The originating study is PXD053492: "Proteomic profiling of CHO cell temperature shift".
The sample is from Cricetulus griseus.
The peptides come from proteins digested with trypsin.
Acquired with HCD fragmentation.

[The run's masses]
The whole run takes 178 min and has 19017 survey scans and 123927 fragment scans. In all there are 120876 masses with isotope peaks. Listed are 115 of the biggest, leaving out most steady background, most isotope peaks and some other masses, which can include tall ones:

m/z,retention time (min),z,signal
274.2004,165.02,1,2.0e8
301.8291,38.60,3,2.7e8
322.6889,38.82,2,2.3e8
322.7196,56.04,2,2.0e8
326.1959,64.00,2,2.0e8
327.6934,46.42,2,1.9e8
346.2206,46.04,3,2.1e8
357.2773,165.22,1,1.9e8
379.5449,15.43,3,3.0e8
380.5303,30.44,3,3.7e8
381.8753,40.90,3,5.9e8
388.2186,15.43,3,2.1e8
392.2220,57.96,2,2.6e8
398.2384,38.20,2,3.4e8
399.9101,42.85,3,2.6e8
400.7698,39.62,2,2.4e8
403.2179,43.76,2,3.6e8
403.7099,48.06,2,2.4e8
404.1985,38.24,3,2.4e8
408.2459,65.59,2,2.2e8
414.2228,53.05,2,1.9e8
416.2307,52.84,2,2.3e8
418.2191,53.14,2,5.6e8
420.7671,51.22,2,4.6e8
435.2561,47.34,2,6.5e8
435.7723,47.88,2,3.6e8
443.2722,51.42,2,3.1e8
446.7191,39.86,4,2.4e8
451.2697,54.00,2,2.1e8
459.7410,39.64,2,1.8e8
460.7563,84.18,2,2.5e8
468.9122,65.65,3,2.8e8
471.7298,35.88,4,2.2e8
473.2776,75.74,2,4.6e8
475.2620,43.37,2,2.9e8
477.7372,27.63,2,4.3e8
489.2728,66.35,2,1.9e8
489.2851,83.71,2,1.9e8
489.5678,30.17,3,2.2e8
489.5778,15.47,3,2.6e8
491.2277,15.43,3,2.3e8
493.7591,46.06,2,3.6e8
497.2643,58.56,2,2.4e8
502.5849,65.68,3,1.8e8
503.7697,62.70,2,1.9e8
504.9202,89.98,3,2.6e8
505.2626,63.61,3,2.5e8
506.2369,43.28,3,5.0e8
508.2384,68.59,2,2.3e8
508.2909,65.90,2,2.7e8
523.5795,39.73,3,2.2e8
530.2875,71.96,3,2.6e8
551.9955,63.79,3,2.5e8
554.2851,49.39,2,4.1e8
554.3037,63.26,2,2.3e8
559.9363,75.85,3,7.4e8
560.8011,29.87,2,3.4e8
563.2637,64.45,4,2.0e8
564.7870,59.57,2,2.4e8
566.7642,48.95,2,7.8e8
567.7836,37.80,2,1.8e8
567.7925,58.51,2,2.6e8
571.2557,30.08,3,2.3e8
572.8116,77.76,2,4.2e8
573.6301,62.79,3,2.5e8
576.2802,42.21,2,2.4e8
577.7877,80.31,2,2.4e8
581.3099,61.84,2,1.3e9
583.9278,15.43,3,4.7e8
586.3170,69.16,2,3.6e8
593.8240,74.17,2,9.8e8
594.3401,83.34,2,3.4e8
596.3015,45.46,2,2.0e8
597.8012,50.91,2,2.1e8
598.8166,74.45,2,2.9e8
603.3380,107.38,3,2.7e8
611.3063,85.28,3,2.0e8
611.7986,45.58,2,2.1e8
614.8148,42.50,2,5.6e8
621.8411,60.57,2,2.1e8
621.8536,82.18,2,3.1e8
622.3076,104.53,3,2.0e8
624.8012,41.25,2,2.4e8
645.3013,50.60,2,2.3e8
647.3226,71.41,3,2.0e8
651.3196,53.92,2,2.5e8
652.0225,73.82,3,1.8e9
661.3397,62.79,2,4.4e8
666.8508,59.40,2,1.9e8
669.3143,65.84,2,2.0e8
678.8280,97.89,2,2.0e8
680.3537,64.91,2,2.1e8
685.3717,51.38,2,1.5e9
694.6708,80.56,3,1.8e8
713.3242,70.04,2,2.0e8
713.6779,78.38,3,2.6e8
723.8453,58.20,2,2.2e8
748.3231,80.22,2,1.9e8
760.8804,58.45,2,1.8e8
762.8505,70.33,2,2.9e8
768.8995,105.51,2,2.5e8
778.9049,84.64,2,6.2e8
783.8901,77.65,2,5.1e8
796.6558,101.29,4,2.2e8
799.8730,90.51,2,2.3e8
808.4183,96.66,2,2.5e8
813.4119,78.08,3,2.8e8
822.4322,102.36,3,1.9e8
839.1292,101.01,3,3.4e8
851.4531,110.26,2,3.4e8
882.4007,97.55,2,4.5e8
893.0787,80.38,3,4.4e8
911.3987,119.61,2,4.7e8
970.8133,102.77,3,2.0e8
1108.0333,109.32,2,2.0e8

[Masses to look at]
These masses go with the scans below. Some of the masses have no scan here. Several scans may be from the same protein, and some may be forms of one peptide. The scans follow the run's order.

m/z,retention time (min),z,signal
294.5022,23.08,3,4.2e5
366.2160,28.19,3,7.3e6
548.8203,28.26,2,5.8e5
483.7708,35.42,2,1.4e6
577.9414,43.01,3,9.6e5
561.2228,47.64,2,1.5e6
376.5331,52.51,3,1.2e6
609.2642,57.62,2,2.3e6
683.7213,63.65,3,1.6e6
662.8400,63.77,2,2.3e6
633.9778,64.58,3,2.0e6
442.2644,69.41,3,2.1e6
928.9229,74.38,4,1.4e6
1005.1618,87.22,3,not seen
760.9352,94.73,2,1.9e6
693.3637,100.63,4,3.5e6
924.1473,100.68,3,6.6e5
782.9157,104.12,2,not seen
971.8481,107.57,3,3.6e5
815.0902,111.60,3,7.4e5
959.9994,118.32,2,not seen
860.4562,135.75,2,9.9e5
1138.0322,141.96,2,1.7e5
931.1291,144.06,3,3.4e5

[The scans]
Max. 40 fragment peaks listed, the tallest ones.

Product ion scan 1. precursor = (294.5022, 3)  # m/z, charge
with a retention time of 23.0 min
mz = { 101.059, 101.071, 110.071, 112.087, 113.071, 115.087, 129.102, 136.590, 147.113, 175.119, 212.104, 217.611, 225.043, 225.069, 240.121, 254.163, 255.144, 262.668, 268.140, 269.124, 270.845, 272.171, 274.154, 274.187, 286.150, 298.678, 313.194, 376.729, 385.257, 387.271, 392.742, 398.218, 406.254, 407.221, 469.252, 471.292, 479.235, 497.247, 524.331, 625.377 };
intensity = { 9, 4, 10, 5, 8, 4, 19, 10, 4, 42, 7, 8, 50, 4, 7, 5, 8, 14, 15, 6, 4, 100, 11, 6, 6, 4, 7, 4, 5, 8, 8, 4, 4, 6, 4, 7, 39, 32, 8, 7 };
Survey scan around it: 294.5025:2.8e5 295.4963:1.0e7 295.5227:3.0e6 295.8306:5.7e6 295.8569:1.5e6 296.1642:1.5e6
Fragment matches:
175.119: y1 +R
272.171: y2 +P
136.590: y2++
385.257: y3 +L
298.678: y5++ +PN
376.729: y6++ +R
286.150: b2 +ER
497.247: b4 +PN
254.163: y2-H2O
255.144: y2-NH3
268.140: b2-H2O
269.124: b2-NH3
479.235: b4-H2O
240.121: b4-H2O++
469.252: a4
212.104: internal PN
112.087: imm. R-NH3
Sequence: ERPNLPR
Reliability: 99%
From: TraB domain containing (Trabd, G3I2V0)

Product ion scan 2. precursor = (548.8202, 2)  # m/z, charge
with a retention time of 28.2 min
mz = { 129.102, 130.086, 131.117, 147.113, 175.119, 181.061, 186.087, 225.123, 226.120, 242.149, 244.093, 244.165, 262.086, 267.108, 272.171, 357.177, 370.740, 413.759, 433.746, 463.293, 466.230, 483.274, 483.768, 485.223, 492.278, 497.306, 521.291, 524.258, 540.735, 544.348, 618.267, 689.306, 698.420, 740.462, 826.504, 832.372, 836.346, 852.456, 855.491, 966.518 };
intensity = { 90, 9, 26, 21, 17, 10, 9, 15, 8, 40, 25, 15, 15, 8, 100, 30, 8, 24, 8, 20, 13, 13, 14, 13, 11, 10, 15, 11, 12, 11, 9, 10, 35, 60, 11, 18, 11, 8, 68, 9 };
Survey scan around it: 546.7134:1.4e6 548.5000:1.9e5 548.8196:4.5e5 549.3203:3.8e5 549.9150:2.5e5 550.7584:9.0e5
Fragment matches:
147.113: y1 +K
244.165: y2 +P
544.348: y5 +TAK
740.462: y7 +PV
370.740: y7++
855.491: y8 +D
492.278: y9++ +Q
242.149: b2 +IQ
357.177: b3 +D
129.102: y1-H2O
130.086: y1-NH3
966.518: y9-NH3
483.274: y9-H2O++
483.768: y9-NH3++
225.123: b2-NH3
497.306: internal PVTAK
Sequence: IQDPVTAKPK
Reliability: 99%
From: Bifunctional methylenetetrahydrofolate dehydrogenase/cyclohydrolase, mitochondrial (Mthfd2, G3I4A7)

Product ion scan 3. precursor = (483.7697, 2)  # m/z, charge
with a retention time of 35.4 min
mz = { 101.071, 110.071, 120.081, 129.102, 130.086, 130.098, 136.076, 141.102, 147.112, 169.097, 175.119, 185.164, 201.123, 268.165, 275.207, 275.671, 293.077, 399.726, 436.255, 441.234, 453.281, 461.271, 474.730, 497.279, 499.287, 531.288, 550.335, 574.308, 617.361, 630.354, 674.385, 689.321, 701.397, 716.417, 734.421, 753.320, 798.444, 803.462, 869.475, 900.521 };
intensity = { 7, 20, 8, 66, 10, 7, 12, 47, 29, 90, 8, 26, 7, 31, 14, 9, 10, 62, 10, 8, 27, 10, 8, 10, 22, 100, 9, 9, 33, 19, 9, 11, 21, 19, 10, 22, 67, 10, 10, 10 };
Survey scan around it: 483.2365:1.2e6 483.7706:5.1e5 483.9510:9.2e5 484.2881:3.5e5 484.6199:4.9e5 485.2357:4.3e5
Fragment matches:
175.119: y1 +R
531.288: y5
630.354: y6 +V
701.397: y7 +A
798.444: y8 +P
399.726: y8++
869.475: y9 +A
169.097: b2 +PA
436.255: b5 +PAV
141.102: a2
268.165: internal PAV
Sequence: PAPAVPTGTR
Reliability: 99%
From: ATP-dependent RNA helicase DHX29 (DHX29, A0A061IH80)

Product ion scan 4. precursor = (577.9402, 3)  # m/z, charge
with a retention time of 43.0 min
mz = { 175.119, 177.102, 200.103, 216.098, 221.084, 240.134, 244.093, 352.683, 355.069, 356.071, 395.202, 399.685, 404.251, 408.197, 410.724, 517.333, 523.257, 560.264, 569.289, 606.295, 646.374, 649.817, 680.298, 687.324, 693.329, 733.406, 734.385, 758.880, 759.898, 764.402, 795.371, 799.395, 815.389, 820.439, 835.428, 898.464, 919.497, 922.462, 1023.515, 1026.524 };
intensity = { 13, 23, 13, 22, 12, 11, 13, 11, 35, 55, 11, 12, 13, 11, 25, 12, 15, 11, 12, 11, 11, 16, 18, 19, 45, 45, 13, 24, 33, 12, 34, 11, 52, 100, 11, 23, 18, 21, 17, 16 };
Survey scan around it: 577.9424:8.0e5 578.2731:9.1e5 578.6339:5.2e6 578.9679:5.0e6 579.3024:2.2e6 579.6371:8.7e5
Fragment matches:
734.385: y6
835.428: y7 +T
922.462: y8 +S
1023.515: y9 +T
606.295: y11++ +ST
649.817: y12++ +S
693.329: y13++ +S
795.371: y15++ +GF
200.103: b3 +AAG
Sequence: AAGFSSSTTSTSWEGKK
Reliability: 99%
From: ATP-dependent RNA helicase DHX29 (DHX29, A0A061IH80)

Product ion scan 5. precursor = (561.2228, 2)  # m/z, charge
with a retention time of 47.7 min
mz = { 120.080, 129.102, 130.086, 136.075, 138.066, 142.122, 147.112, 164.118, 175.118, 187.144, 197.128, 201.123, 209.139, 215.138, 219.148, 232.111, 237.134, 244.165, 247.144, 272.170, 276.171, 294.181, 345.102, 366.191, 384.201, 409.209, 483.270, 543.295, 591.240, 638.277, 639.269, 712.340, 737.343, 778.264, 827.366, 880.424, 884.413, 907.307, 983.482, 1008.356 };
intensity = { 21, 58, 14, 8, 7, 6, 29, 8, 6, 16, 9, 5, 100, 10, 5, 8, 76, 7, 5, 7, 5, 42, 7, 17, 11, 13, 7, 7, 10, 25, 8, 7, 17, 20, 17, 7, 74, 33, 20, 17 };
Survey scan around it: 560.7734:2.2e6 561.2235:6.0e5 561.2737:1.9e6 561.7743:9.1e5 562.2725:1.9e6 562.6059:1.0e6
Fragment matches: none
Sequence: unassigned
Part of the spectrum fits: HVFVGGDDFK/2 at m/z 560.77, with y1 147.112, b2 237.134, y2 294.181, b3 384.201, y3 409.209, b4 483.270, y6 638.277, b7 712.340, y7 737.343, b8 827.366, y8 884.413, y9 983.482

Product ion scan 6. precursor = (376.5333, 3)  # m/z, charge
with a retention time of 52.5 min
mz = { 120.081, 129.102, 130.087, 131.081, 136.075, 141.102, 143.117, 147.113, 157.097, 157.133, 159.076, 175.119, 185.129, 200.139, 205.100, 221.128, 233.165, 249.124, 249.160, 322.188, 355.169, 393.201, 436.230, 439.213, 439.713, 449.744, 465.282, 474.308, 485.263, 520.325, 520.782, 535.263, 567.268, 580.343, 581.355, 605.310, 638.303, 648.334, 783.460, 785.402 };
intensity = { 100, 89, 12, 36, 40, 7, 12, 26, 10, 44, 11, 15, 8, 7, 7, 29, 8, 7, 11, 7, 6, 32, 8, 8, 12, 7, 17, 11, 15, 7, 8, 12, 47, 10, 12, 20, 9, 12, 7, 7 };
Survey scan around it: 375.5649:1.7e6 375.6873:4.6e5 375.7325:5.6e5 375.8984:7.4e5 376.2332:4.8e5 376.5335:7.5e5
Fragment matches:
147.113: y1 +K
648.334: y5
785.402: y6 +H
393.201: y6++
449.744: y7++ +L
485.263: y8++ +A
520.782: y9++ +A
159.076: b2 +SA
129.102: y1-H2O
130.087: y1-NH3
131.081: a2
322.188: internal ALH
Sequence: SAALHIDLC(+57.02)K
Reliability: 99%
From: Integrator complex subunit 4 (A0A8C2MEJ2)

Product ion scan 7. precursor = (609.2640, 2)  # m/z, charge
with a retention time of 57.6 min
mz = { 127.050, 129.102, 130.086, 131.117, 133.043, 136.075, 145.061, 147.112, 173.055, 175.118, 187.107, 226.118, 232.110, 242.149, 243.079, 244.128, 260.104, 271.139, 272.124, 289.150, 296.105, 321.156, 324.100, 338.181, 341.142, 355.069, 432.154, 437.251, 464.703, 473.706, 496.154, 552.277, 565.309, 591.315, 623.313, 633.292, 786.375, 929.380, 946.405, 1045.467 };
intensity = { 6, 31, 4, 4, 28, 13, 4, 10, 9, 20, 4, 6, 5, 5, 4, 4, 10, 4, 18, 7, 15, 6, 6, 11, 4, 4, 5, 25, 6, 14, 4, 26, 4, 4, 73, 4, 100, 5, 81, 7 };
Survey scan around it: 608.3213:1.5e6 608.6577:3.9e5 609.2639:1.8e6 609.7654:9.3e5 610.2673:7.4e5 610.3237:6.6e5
Fragment matches:
175.118: y1 +R
338.181: y2 +Y
437.251: y3 +V
552.277: y4 +D
623.313: y5 +A
786.375: y6 +Y
946.405: y7 +C(+57.02)
473.706: y7++
1045.467: y8 +V
173.055: b2 +GD
272.124: b3 +V
432.154: b4 +C(+57.02)
321.156: y2-NH3
929.380: y7-NH3
464.703: y7-H2O++
145.061: a2
244.128: a3
232.110: internal VC(+57.02)-CO
260.104: internal VC(+57.02)
296.105: internal C(+57.02)Y-CO
324.100: internal C(+57.02)Y
133.043: imm. C(cam)
136.075: imm. Y
Sequence: GDVC(+57.02)YADVYR
Reliability: 99%
From: Serine/arginine-rich splicing factor 1 (A0A8C2L9D1)

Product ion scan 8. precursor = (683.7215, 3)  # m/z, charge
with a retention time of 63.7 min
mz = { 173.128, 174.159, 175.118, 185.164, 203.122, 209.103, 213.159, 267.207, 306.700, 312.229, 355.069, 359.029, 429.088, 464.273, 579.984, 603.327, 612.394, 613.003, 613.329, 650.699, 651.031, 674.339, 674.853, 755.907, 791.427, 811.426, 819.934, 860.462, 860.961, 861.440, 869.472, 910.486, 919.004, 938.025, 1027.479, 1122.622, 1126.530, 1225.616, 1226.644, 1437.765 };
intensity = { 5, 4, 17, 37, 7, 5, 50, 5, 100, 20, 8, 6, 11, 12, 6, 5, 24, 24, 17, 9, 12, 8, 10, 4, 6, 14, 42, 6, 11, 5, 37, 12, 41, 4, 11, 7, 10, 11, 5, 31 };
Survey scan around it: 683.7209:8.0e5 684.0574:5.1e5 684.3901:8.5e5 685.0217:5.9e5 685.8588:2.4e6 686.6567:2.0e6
Fragment matches:
175.118: y1 +R
612.394: y5
306.700: y5++
464.273: y8++ +SLD
755.907: y13++
791.427: y14++ +A
819.934: y15++ +G
869.472: y16++ +V
579.984: y16+++
919.004: y17++ +V
613.003: y17+++
650.699: y18+++ +L
213.159: b2 +VL
312.229: b3 +V
1122.622: b11
1437.765: b14 +SLD
938.025: b18++
811.426: y15-NH3++
860.462: y16-H2O++
860.961: y16-NH3++
910.486: y17-NH3++
185.164: a2
651.031: y18+++ isotope
Sequence: VLVVGATNRPDSLDPALRR
Reliability: 90%
From: Nuclear valosin-containing protein-like (Nvl, A0A8C2LNT3)

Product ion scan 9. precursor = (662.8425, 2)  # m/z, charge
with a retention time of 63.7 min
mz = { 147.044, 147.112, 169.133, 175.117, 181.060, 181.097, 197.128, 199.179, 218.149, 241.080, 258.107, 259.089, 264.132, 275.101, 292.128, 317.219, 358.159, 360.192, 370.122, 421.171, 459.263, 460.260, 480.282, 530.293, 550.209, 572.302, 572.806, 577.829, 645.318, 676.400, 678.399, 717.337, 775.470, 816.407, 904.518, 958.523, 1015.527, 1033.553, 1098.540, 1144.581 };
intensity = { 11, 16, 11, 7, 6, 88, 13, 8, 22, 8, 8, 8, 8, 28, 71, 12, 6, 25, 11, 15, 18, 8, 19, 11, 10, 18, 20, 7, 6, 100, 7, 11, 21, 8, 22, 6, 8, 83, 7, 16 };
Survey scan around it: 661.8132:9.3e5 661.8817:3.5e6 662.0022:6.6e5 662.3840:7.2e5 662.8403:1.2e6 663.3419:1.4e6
Fragment matches:
147.112: y1 +K
218.149: y2 +A
317.219: y3 +V
480.282: y4 +Y
676.400: y6 +PV
775.470: y7 +V
904.518: y8 +E
1033.553: y9 +E
292.128: b2 +YQ
421.171: b3 +E
550.209: b4 +E
1144.581: y10-NH3
572.302: y10-H2O++
275.101: b2-NH3
264.132: a2
169.133: internal VP-CO
197.128: internal VP
241.080: internal EE-H2O
258.107: internal QE
259.089: internal EE
358.159: internal EEV
360.192: internal PVY
459.263: internal VPVY
530.293: internal PVYVA
572.806: y10-H2O++ isotope
Sequence: YQEEVPVYVAK
Reliability: 99%
From: Centromere/kinetochore protein zw10 homolog (Zw10, G3ILM5)

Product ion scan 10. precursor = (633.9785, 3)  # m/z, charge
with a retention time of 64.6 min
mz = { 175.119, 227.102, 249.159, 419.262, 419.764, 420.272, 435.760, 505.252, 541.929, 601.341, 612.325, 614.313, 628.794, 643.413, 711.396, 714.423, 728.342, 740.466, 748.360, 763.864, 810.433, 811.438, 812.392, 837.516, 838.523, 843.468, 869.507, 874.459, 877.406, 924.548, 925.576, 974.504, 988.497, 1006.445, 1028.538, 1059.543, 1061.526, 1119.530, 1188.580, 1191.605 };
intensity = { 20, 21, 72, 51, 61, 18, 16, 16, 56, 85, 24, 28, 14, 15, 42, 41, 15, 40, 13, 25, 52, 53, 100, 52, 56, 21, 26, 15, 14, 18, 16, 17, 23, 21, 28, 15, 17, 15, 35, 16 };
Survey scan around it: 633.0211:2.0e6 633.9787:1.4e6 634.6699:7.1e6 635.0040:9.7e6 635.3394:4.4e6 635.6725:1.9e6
Fragment matches:
748.360: y6
877.406: y7 +E
1006.445: y8 +E
1119.530: y9 +L
628.794: y10++ +H
728.342: y12++ +AQ
763.864: y13++ +A
812.392: y14++ +P
541.929: y14+++
249.159: a2
505.252: internal PAAQH
Sequence: YIPAAQHLEEAQEC(+57.02)LK
Reliability: 99%
From: Centromere/kinetochore protein zw10 homolog (Zw10, G3ILM5)
Apparently also in the isolation window: VRPC(+57.02)VVYGGAEIGQQIR/3 at m/z 634.67, with y1 175.119, y5 601.341, b5 612.325, b6 711.396, y6 714.423, y7 843.468, b7 874.459, b9 988.497, y10 1028.538, b11 1188.580, y11 1191.605

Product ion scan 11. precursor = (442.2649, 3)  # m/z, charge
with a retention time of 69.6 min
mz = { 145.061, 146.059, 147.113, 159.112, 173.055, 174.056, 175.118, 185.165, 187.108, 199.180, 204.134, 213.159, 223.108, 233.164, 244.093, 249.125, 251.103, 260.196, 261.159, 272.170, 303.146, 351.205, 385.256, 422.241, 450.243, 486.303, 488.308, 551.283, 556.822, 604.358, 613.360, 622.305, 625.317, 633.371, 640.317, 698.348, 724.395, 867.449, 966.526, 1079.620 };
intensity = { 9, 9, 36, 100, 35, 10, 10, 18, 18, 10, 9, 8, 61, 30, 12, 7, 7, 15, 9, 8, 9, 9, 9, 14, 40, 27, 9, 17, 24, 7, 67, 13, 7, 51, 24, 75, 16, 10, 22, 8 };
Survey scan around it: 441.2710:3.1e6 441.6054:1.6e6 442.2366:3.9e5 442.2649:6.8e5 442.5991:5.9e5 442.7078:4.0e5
Fragment matches:
147.113: y1 +K
260.196: y2 +L
488.308: y4 +EV
556.822: y9++
613.360: y10++ +L
213.159: b2 +VL
724.395: b6
966.526: b8 +LE
604.358: y10-H2O++
185.165: a2
Sequence: VLRPEELEVLK
Reliability: 99%
From: Bifunctional methylenetetrahydrofolate dehydrogenase/cyclohydrolase, mitochondrial (Mthfd2, G3I4A7)
Apparently also in the isolation window: SVFEAFGK/2 at m/z 442.73, with b2 187.108, y2 204.134, y3 351.205, y4 422.241, y5 551.283, y6 698.348

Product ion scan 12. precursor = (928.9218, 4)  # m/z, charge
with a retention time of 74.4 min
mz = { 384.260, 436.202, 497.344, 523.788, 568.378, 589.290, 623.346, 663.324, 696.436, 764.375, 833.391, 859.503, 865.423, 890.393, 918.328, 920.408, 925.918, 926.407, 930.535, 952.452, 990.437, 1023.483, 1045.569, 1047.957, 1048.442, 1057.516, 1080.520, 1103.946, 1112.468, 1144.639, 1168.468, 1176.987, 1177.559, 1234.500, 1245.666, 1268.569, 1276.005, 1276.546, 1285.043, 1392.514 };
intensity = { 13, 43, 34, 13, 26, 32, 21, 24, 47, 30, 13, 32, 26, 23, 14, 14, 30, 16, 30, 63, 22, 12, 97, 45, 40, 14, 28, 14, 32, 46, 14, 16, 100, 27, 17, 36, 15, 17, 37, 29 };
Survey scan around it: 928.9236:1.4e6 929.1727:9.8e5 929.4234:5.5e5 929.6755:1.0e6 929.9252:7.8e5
Fragment matches:
436.202: y4
663.324: y6 +NI
764.375: y7 +T
865.423: y8 +T
952.452: y9 +S
1023.483: y10 +A
1080.520: y11 +G
1177.559: y12 +P
589.290: y12++
890.393: y17++
925.918: y18++ +A
990.437: y19++ +E
1047.957: y20++ +D
1112.468: y21++ +E
1176.987: y22++ +E
1234.500: y23++ +D
1285.043: y24++ +T
384.260: b4
497.344: b5 +L
568.378: b6 +A
696.436: b7 +Q
859.503: b8 +Y
930.535: b9 +A
1045.569: b10 +D
1144.639: b11 +V
1245.666: b12 +T
623.346: b12++
1268.569: b23++
1103.946: y21-NH3++
1168.468: y22-NH3++
1276.005: y24-H2O++
Sequence: KAALLAQYADVTDEEDEADEKDDPGASTTNISSDK
Reliability: 99%
From: Coiled-coil domain-containing protein 43 (Ccdc43, A0A9J7JQA0)

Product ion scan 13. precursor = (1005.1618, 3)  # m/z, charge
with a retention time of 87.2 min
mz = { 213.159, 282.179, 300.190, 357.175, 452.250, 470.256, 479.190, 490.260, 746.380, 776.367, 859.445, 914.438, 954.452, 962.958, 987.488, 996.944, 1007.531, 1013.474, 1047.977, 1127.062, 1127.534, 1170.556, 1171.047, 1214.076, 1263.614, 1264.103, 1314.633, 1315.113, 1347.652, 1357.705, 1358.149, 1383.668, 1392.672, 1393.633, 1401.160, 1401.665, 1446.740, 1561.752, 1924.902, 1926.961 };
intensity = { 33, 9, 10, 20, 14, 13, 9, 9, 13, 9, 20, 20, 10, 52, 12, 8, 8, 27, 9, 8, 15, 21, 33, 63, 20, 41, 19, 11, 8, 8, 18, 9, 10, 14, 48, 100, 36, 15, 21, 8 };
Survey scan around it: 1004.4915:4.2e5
Fragment matches:
490.260: y4
746.380: y6 +QQ
1446.740: y12
1561.752: y13 +D
914.438: y15++ +HE
1924.902: y16 +P
962.958: y16++
1013.474: y17++ +T
1127.062: y19++ +NI
1170.556: y20++ +S
1214.076: y21++ +S
1263.614: y22++ +V
1401.160: y25++ +SST
213.159: b2 +LV
300.190: b3 +S
954.452: y16-NH3++
1392.672: y25-NH3++
282.179: b3-H2O
470.256: b5-H2O
479.190: internal PHED
1401.665: y25++ isotope
Sequence: LVSSTVSSNITPHEDPSQQFLQQSLDR
Reliability: 99%
From: Integrator complex subunit 4 (A0A8C2MEJ2)

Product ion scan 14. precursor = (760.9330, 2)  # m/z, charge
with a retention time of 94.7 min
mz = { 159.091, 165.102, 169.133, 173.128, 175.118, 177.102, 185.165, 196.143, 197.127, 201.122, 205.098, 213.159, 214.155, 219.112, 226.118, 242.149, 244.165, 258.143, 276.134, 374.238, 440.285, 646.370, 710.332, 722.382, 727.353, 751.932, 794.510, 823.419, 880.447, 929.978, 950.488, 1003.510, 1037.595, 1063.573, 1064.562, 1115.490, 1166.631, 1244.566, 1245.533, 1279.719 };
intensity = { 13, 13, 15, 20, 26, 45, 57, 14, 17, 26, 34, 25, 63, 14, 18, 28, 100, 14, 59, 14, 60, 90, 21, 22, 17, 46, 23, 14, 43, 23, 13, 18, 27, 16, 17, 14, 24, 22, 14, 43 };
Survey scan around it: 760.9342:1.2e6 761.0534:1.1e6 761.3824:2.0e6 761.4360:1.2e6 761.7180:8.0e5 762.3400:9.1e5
Fragment matches:
244.165: y2 +PK
440.285: y4 +PV
794.510: y7 +LQI
1037.595: y9 +NE
1166.631: y10 +E
1279.719: y11 +L
242.149: b2 +QI
727.353: b6
710.332: b6-NH3
823.419: b7-NH3
950.488: b8-H2O
1063.573: b9-H2O
1064.562: b9-NH3
214.155: a2
751.932: parent-H2O++
169.133: internal PV-CO
197.127: internal PV
Sequence: QILENELQIPVPK
Reliability: 99%
From: FAS-associated factor 1 (Faf1, A0A8C2LYP2)

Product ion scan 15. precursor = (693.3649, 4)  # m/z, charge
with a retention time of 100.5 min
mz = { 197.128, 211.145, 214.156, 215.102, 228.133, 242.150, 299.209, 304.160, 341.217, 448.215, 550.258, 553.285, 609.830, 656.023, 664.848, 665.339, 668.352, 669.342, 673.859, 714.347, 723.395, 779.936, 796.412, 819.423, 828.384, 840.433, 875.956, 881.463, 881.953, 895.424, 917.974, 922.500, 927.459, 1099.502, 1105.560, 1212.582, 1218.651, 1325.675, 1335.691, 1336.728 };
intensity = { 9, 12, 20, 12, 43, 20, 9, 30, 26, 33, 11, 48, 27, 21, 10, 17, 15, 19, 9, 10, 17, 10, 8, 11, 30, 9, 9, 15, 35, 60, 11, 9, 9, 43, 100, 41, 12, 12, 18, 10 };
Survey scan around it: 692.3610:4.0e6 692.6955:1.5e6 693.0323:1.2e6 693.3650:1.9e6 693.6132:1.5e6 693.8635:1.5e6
Fragment matches:
304.160: y2 +ER
669.342: y5 +HID
895.424: y7 +PE
448.215: y7++
1105.560: y9 +PL
553.285: y9++
1218.651: y10 +L
609.830: y10++
673.859: y11++ +Q
723.395: y12++ +V
779.936: y13++ +L
922.500: y16++ +DGL
881.463: y23+++
714.347: b6
828.384: b7 +N
927.459: b8 +V
1099.502: b10 +DG
550.258: b10++
1212.582: b11 +L
1325.675: b12 +L
881.953: b16++
664.848: y11-H2O++
665.339: y11-NH3++
211.145: internal LP
214.156: internal QL-CO
215.102: internal VD
228.133: internal LN
242.150: internal QL
341.217: internal LVQ
Sequence: KLNNDENVDGLLVQLPLPEHIDER
Reliability: 99%
From: Bifunctional methylenetetrahydrofolate dehydrogenase/cyclohydrolase, mitochondrial (Mthfd2, G3I4A7)

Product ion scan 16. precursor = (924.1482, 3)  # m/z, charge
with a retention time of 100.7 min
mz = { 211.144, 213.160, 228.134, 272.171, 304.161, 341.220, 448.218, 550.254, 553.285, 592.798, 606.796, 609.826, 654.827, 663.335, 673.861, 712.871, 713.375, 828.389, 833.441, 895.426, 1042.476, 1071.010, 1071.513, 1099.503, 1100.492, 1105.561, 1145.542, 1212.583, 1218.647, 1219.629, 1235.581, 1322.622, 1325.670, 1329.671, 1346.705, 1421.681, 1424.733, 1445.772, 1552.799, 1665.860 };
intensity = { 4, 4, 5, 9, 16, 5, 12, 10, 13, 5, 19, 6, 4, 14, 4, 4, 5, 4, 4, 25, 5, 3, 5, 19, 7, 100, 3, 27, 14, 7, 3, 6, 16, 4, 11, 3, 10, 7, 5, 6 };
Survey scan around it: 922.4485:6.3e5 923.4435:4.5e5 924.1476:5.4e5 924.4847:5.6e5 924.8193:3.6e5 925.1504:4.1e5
Same neutral mass as scan 15, at another charge and at about the same time. Shared peaks include that scan's y2, y7, y7++, y9, y9++, y10, y10++ and y11++.
Fragment matches:
304.161: y2 +ER
895.426: y7
448.218: y7++
1105.561: y9 +PL
553.285: y9++
1218.647: y10 +L
609.826: y10++
1346.705: y11 +Q
673.861: y11++
1445.772: y12 +V
828.389: b7
1042.476: b9 +VD
1099.503: b10 +G
550.254: b10++
1212.583: b11 +L
606.796: b11++
1325.670: b12 +L
663.335: b12++
1424.733: b13 +V
712.871: b13++
1552.799: b14 +Q
833.441: b15++ +L
1329.671: y11-NH3
654.827: b12-NH3++
211.144: internal LP
213.160: internal LV
228.134: internal LN
341.220: internal LVQ
713.375: b13++ isotope
Sequence: KLNNDENVDGLLVQLPLPEHIDER
Reliability: 90%
From: Bifunctional methylenetetrahydrofolate dehydrogenase/cyclohydrolase, mitochondrial (Mthfd2, G3I4A7)

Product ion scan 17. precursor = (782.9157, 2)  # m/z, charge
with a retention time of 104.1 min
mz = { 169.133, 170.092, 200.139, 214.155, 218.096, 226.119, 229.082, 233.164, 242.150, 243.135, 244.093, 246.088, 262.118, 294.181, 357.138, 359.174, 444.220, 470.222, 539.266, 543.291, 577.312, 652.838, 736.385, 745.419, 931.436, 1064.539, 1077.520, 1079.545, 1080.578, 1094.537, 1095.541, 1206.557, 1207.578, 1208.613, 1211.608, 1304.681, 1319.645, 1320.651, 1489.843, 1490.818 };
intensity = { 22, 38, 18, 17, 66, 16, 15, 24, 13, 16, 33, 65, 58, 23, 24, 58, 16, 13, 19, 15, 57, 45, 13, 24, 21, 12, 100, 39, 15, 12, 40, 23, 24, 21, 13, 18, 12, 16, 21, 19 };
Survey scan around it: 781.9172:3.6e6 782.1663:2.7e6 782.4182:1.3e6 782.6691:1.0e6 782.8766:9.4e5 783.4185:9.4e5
Fragment matches:
736.385: y6
1079.545: y9 +ETL
1304.681: y11 +PQ
652.838: y11++
233.164: a2
Sequence: LFPQETLFLEAKE
Reliability: 90%
From: FAS-associated factor 1 (Faf1, A0A8C2LYP2)

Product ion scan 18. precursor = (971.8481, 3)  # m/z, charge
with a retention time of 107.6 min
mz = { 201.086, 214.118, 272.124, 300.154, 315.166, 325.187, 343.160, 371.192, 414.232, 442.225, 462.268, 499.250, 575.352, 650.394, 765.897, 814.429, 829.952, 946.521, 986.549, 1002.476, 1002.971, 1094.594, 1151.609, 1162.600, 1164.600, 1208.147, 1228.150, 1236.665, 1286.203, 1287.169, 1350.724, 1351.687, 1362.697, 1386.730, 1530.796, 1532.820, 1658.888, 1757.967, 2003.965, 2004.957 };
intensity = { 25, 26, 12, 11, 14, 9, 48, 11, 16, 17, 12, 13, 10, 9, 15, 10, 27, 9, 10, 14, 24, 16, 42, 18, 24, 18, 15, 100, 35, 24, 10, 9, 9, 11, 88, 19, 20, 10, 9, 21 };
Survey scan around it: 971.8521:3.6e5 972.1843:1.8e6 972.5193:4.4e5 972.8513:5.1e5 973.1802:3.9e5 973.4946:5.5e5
Fragment matches:
462.268: y4
575.352: y5 +L
946.521: y8 +EEL
1162.600: y10 +SE
1362.697: y12 +SI
1530.796: y14 +PA
765.897: y14++
1658.888: y15 +K
829.952: y15++
1757.967: y16 +V
986.549: y18++ +TI
1094.594: y20++ +SE
1151.609: y21++ +N
1208.147: y22++ +I
1236.665: y23++ +G
1286.203: y24++ +V
1350.724: y25++ +E
214.118: b3 +AAA
343.160: b4 +E
442.225: b5 +V
499.250: b6 +G
1228.150: y23-NH3++
315.166: a4
414.232: a5
201.086: internal AE
272.124: internal AAE
300.154: internal AEV
371.192: internal AAEV
Sequence: AAAEVGINSETIVKPASISEEELLSSIR
Reliability: 99%
From: Bifunctional methylenetetrahydrofolate dehydrogenase/cyclohydrolase, mitochondrial (Mthfd2, G3I4A7)

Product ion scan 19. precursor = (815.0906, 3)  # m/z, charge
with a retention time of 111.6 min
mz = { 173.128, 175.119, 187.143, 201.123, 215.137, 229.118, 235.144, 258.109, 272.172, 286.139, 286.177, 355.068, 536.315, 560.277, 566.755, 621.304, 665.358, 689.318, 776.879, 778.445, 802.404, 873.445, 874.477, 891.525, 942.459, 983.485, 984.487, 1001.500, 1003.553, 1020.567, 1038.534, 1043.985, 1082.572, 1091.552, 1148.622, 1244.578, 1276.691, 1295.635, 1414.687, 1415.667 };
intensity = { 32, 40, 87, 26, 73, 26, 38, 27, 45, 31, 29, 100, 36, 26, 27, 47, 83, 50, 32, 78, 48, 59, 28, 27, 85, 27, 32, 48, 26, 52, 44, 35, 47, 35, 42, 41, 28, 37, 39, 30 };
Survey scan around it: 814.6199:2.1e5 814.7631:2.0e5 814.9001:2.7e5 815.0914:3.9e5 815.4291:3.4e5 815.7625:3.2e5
Fragment matches:
175.119: y1 +R
536.315: y4 +FTI
665.358: y5 +E
778.445: y6 +L
891.525: y7 +L
1020.567: y8 +E
1148.622: y9 +Q
1276.691: y11 +GA
942.459: b8
1295.635: b12
776.879: b14++ +QE
1003.553: y8-NH3
1038.534: y18-H2O++
1082.572: y19-NH3++
560.277: b5-NH3
235.144: a2
187.143: internal TI-CO
201.123: internal LD-CO
215.137: internal TI
229.118: internal LD
258.109: internal QE
Sequence: VYSVQHLDPQGAQELLEFTIR
Reliability: 90%
From: Integrator complex subunit 4 (A0A8C2MEJ2)

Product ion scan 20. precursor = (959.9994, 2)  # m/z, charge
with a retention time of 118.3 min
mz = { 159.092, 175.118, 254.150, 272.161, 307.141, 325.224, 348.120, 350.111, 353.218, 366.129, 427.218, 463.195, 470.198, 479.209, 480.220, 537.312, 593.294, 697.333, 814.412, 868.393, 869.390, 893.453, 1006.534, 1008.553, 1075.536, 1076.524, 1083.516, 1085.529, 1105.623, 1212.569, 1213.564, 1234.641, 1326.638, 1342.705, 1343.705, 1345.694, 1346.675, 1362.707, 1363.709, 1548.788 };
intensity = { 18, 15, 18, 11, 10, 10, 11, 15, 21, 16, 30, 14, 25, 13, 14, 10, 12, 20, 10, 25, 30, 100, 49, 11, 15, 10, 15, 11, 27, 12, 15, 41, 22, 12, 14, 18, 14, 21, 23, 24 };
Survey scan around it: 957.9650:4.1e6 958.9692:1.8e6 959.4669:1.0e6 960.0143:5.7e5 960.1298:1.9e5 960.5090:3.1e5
Fragment matches:
307.141: y2 +C(+57.02)K
470.198: y3 +Y
697.333: y5 +NI
893.453: y7 +PV
1006.534: y8 +L
1105.623: y9 +V
1234.641: y10 +E
1362.707: y11 +Q
1548.788: y12 +W
272.161: b3 +LGT
814.412: b7
1345.694: y11-NH3
254.150: b3-H2O
353.218: b4-H2O
1008.553: b9-H2O
159.092: imm. W
1363.709: y11 isotope
Sequence: LGTVWQEVLPVNIYC(+57.02)K
Reliability: 90%
From: Centromere/kinetochore protein zw10 homolog (Zw10, G3ILM5)

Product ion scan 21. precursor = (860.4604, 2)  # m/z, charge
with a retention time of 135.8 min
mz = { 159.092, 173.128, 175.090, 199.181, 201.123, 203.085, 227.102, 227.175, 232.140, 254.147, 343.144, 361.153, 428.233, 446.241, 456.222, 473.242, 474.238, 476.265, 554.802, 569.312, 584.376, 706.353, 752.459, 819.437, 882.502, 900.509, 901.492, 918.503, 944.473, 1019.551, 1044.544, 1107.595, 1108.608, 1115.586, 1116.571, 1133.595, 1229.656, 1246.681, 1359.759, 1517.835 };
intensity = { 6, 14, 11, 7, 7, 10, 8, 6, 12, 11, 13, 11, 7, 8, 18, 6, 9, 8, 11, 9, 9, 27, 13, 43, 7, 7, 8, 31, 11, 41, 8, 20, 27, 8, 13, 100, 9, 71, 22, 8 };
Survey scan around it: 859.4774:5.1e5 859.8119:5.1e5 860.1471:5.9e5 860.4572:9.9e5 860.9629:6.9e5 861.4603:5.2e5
Fragment matches:
232.140: y2 +GR
476.265: y4 +MI
706.353: y6 +TE
819.437: y7 +I
918.503: y8 +V
1019.551: y9 +T
1133.595: y10 +N
1246.681: y11 +L
1359.759: y12 +L
1517.835: y14 +GT
203.085: b2 +AM
361.153: b4 +GT
474.238: b5 +L
1115.586: y10-H2O
1116.571: y10-NH3
1229.656: y11-NH3
343.144: b4-H2O
456.222: b5-H2O
569.312: b6-H2O
175.090: a2
446.241: a5
173.128: internal TV-CO
199.181: internal LL-CO
201.123: internal TV
227.175: internal LL
Sequence: AMGTLLNTVITEMIGR
Reliability: 99%
From: Centromere/kinetochore protein zw10 homolog (Zw10, G3ILM5)

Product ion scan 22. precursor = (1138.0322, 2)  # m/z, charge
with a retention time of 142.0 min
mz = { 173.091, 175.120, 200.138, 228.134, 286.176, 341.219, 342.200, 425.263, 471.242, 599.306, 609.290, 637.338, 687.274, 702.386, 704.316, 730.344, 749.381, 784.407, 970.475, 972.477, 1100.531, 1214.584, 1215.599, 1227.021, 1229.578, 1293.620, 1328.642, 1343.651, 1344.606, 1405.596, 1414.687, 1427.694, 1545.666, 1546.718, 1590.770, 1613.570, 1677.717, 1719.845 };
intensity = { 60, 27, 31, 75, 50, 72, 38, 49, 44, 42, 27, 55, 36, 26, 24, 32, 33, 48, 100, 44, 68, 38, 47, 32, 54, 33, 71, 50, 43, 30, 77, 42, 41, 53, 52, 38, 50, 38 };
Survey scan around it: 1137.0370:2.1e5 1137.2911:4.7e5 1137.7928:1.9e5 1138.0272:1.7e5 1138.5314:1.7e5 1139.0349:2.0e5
Fragment matches:
175.120: y1 +R
425.263: y3 +LH
637.338: y5 +PD
784.407: y6 +F
970.475: y8 +GE
1214.584: y10 +MI
1343.651: y11 +E
1414.687: y12 +A
342.200: b3 +DLL
471.242: b4 +E
599.306: b5 +Q
730.344: b6 +M
1344.606: b12-H2O
Sequence: DLLEQMMAEMIGEFPDLHR
Reliability: 99%
From: TraB domain containing (Trabd, G3I2V0)

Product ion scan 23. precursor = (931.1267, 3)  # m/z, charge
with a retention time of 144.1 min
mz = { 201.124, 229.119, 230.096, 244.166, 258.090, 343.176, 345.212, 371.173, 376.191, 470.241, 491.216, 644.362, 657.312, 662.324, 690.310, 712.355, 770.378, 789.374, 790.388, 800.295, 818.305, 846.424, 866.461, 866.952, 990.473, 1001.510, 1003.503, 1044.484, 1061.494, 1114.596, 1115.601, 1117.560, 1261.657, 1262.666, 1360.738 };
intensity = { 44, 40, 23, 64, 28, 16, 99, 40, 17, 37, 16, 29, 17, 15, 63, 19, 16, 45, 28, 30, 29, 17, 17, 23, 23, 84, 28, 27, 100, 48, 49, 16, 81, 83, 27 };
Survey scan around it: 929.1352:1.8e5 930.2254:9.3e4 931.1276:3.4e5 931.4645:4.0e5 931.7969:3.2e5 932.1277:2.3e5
Fragment matches:
244.166: y2 +PK
345.212: y3 +T
644.362: y6 +DAI
1001.510: y9 +DEI
1114.596: y10 +I
1261.657: y11 +F
1360.738: y12 +V
229.119: b2 +DL
376.191: b3 +F
491.216: b4 +D
690.310: b6 +QA
789.374: b7 +V
1061.494: b10 +SNA
201.124: a2
230.096: internal PC(+57.02)-CO
258.090: internal PC(+57.02)
371.173: internal PC(+57.02)I
470.241: internal PC(+57.02)IV
1115.601: y10 isotope
1262.666: y11 isotope
Sequence: DLFDQAVSNAPC(+57.02)IVFIDEIDAITPK
Reliability: 99%
From: Nuclear valosin-containing protein-like (Nvl, A0A8C2LNT3)

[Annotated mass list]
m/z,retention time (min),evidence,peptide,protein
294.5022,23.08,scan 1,ERPNLPR,Trabd
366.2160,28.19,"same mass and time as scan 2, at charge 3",IQDPVTAKPK,Mthfd2
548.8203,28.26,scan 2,IQDPVTAKPK,Mthfd2
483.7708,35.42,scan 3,PAPAVPTGTR,DHX29
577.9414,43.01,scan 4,AAGFSSSTTSTSWEGKK,DHX29
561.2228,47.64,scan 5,not assigned,-
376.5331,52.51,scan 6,SAALHIDLC(+57.02)K,Integrator complex subunit 4 (A0A8C2MEJ2)
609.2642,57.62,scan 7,GDVC(+57.02)YADVYR,Serine/arginine-rich splicing factor 1 (A0A8C2L9D1)
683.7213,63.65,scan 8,VLVVGATNRPDSLDPALRR,Nvl
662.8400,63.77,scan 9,YQEEVPVYVAK,Zw10
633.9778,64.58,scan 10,YIPAAQHLEEAQEC(+57.02)LK,Zw10
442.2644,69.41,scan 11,VLRPEELEVLK,Mthfd2
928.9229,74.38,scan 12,KAALLAQYADVTDEEDEADEKDDPGASTTNISSDK,Ccdc43
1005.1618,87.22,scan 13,LVSSTVSSNITPHEDPSQQFLQQSLDR,Integrator complex subunit 4 (A0A8C2MEJ2)
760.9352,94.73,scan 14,QILENELQIPVPK,Faf1
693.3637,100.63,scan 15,KLNNDENVDGLLVQLPLPEHIDER,Mthfd2
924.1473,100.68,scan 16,KLNNDENVDGLLVQLPLPEHIDER,Mthfd2
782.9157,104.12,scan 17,LFPQETLFLEAKE,Faf1
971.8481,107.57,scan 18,AAAEVGINSETIVKPASISEEELLSSIR,Mthfd2
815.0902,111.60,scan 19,VYSVQHLDPQGAQELLEFTIR,Integrator complex subunit 4 (A0A8C2MEJ2)
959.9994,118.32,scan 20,LGTVWQEVLPVNIYC(+57.02)K,Zw10
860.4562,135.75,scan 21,AMGTLLNTVITEMIGR,Zw10
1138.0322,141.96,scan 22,DLLEQMMAEMIGEFPDLHR,Trabd
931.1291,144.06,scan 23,DLFDQAVSNAPC(+57.02)IVFIDEIDAITPK,Nvl

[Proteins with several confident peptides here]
- Scans 1 and 22: 2 peptides of TraB domain containing (Trabd, G3I2V0). These scans cover residues 55-61 and 234-252 of its 376 residues.
- Scans 2, 11, 15, 16 and 18: 4 peptides of Bifunctional methylenetetrahydrofolate dehydrogenase/cyclohydrolase, mitochondrial (Mthfd2, G3I4A7). These scans cover residues 91-142, 279-288 and 331-341 of its 350 residues.
- Scans 3 and 4: 2 peptides of ATP-dependent RNA helicase DHX29 (DHX29, A0A061IH80). These scans cover residues 44-53 and 1186-1202 of its 1405 residues.
- Scans 6, 13 and 19: 3 peptides of Integrator complex subunit 4 (A0A8C2MEJ2). These scans cover residues 37-46 and 595-642 of its 984 residues.
- Scans 8 and 23: 2 peptides of Nuclear valosin-containing protein-like (Nvl, A0A8C2LNT3). These scans cover residues 347-371 and 403-421 of its 854 residues.
- Scans 9, 10, 20 and 21: 4 peptides of Centromere/kinetochore protein zw10 homolog (Zw10, G3ILM5). These scans cover residues 131-146, 636-667 and 709-719 of its 779 residues.
- Scans 14 and 17: 2 peptides of FAS-associated factor 1 (Faf1, A0A8C2LYP2). These scans cover residues 126-138 and 637-649 of its 649 residues.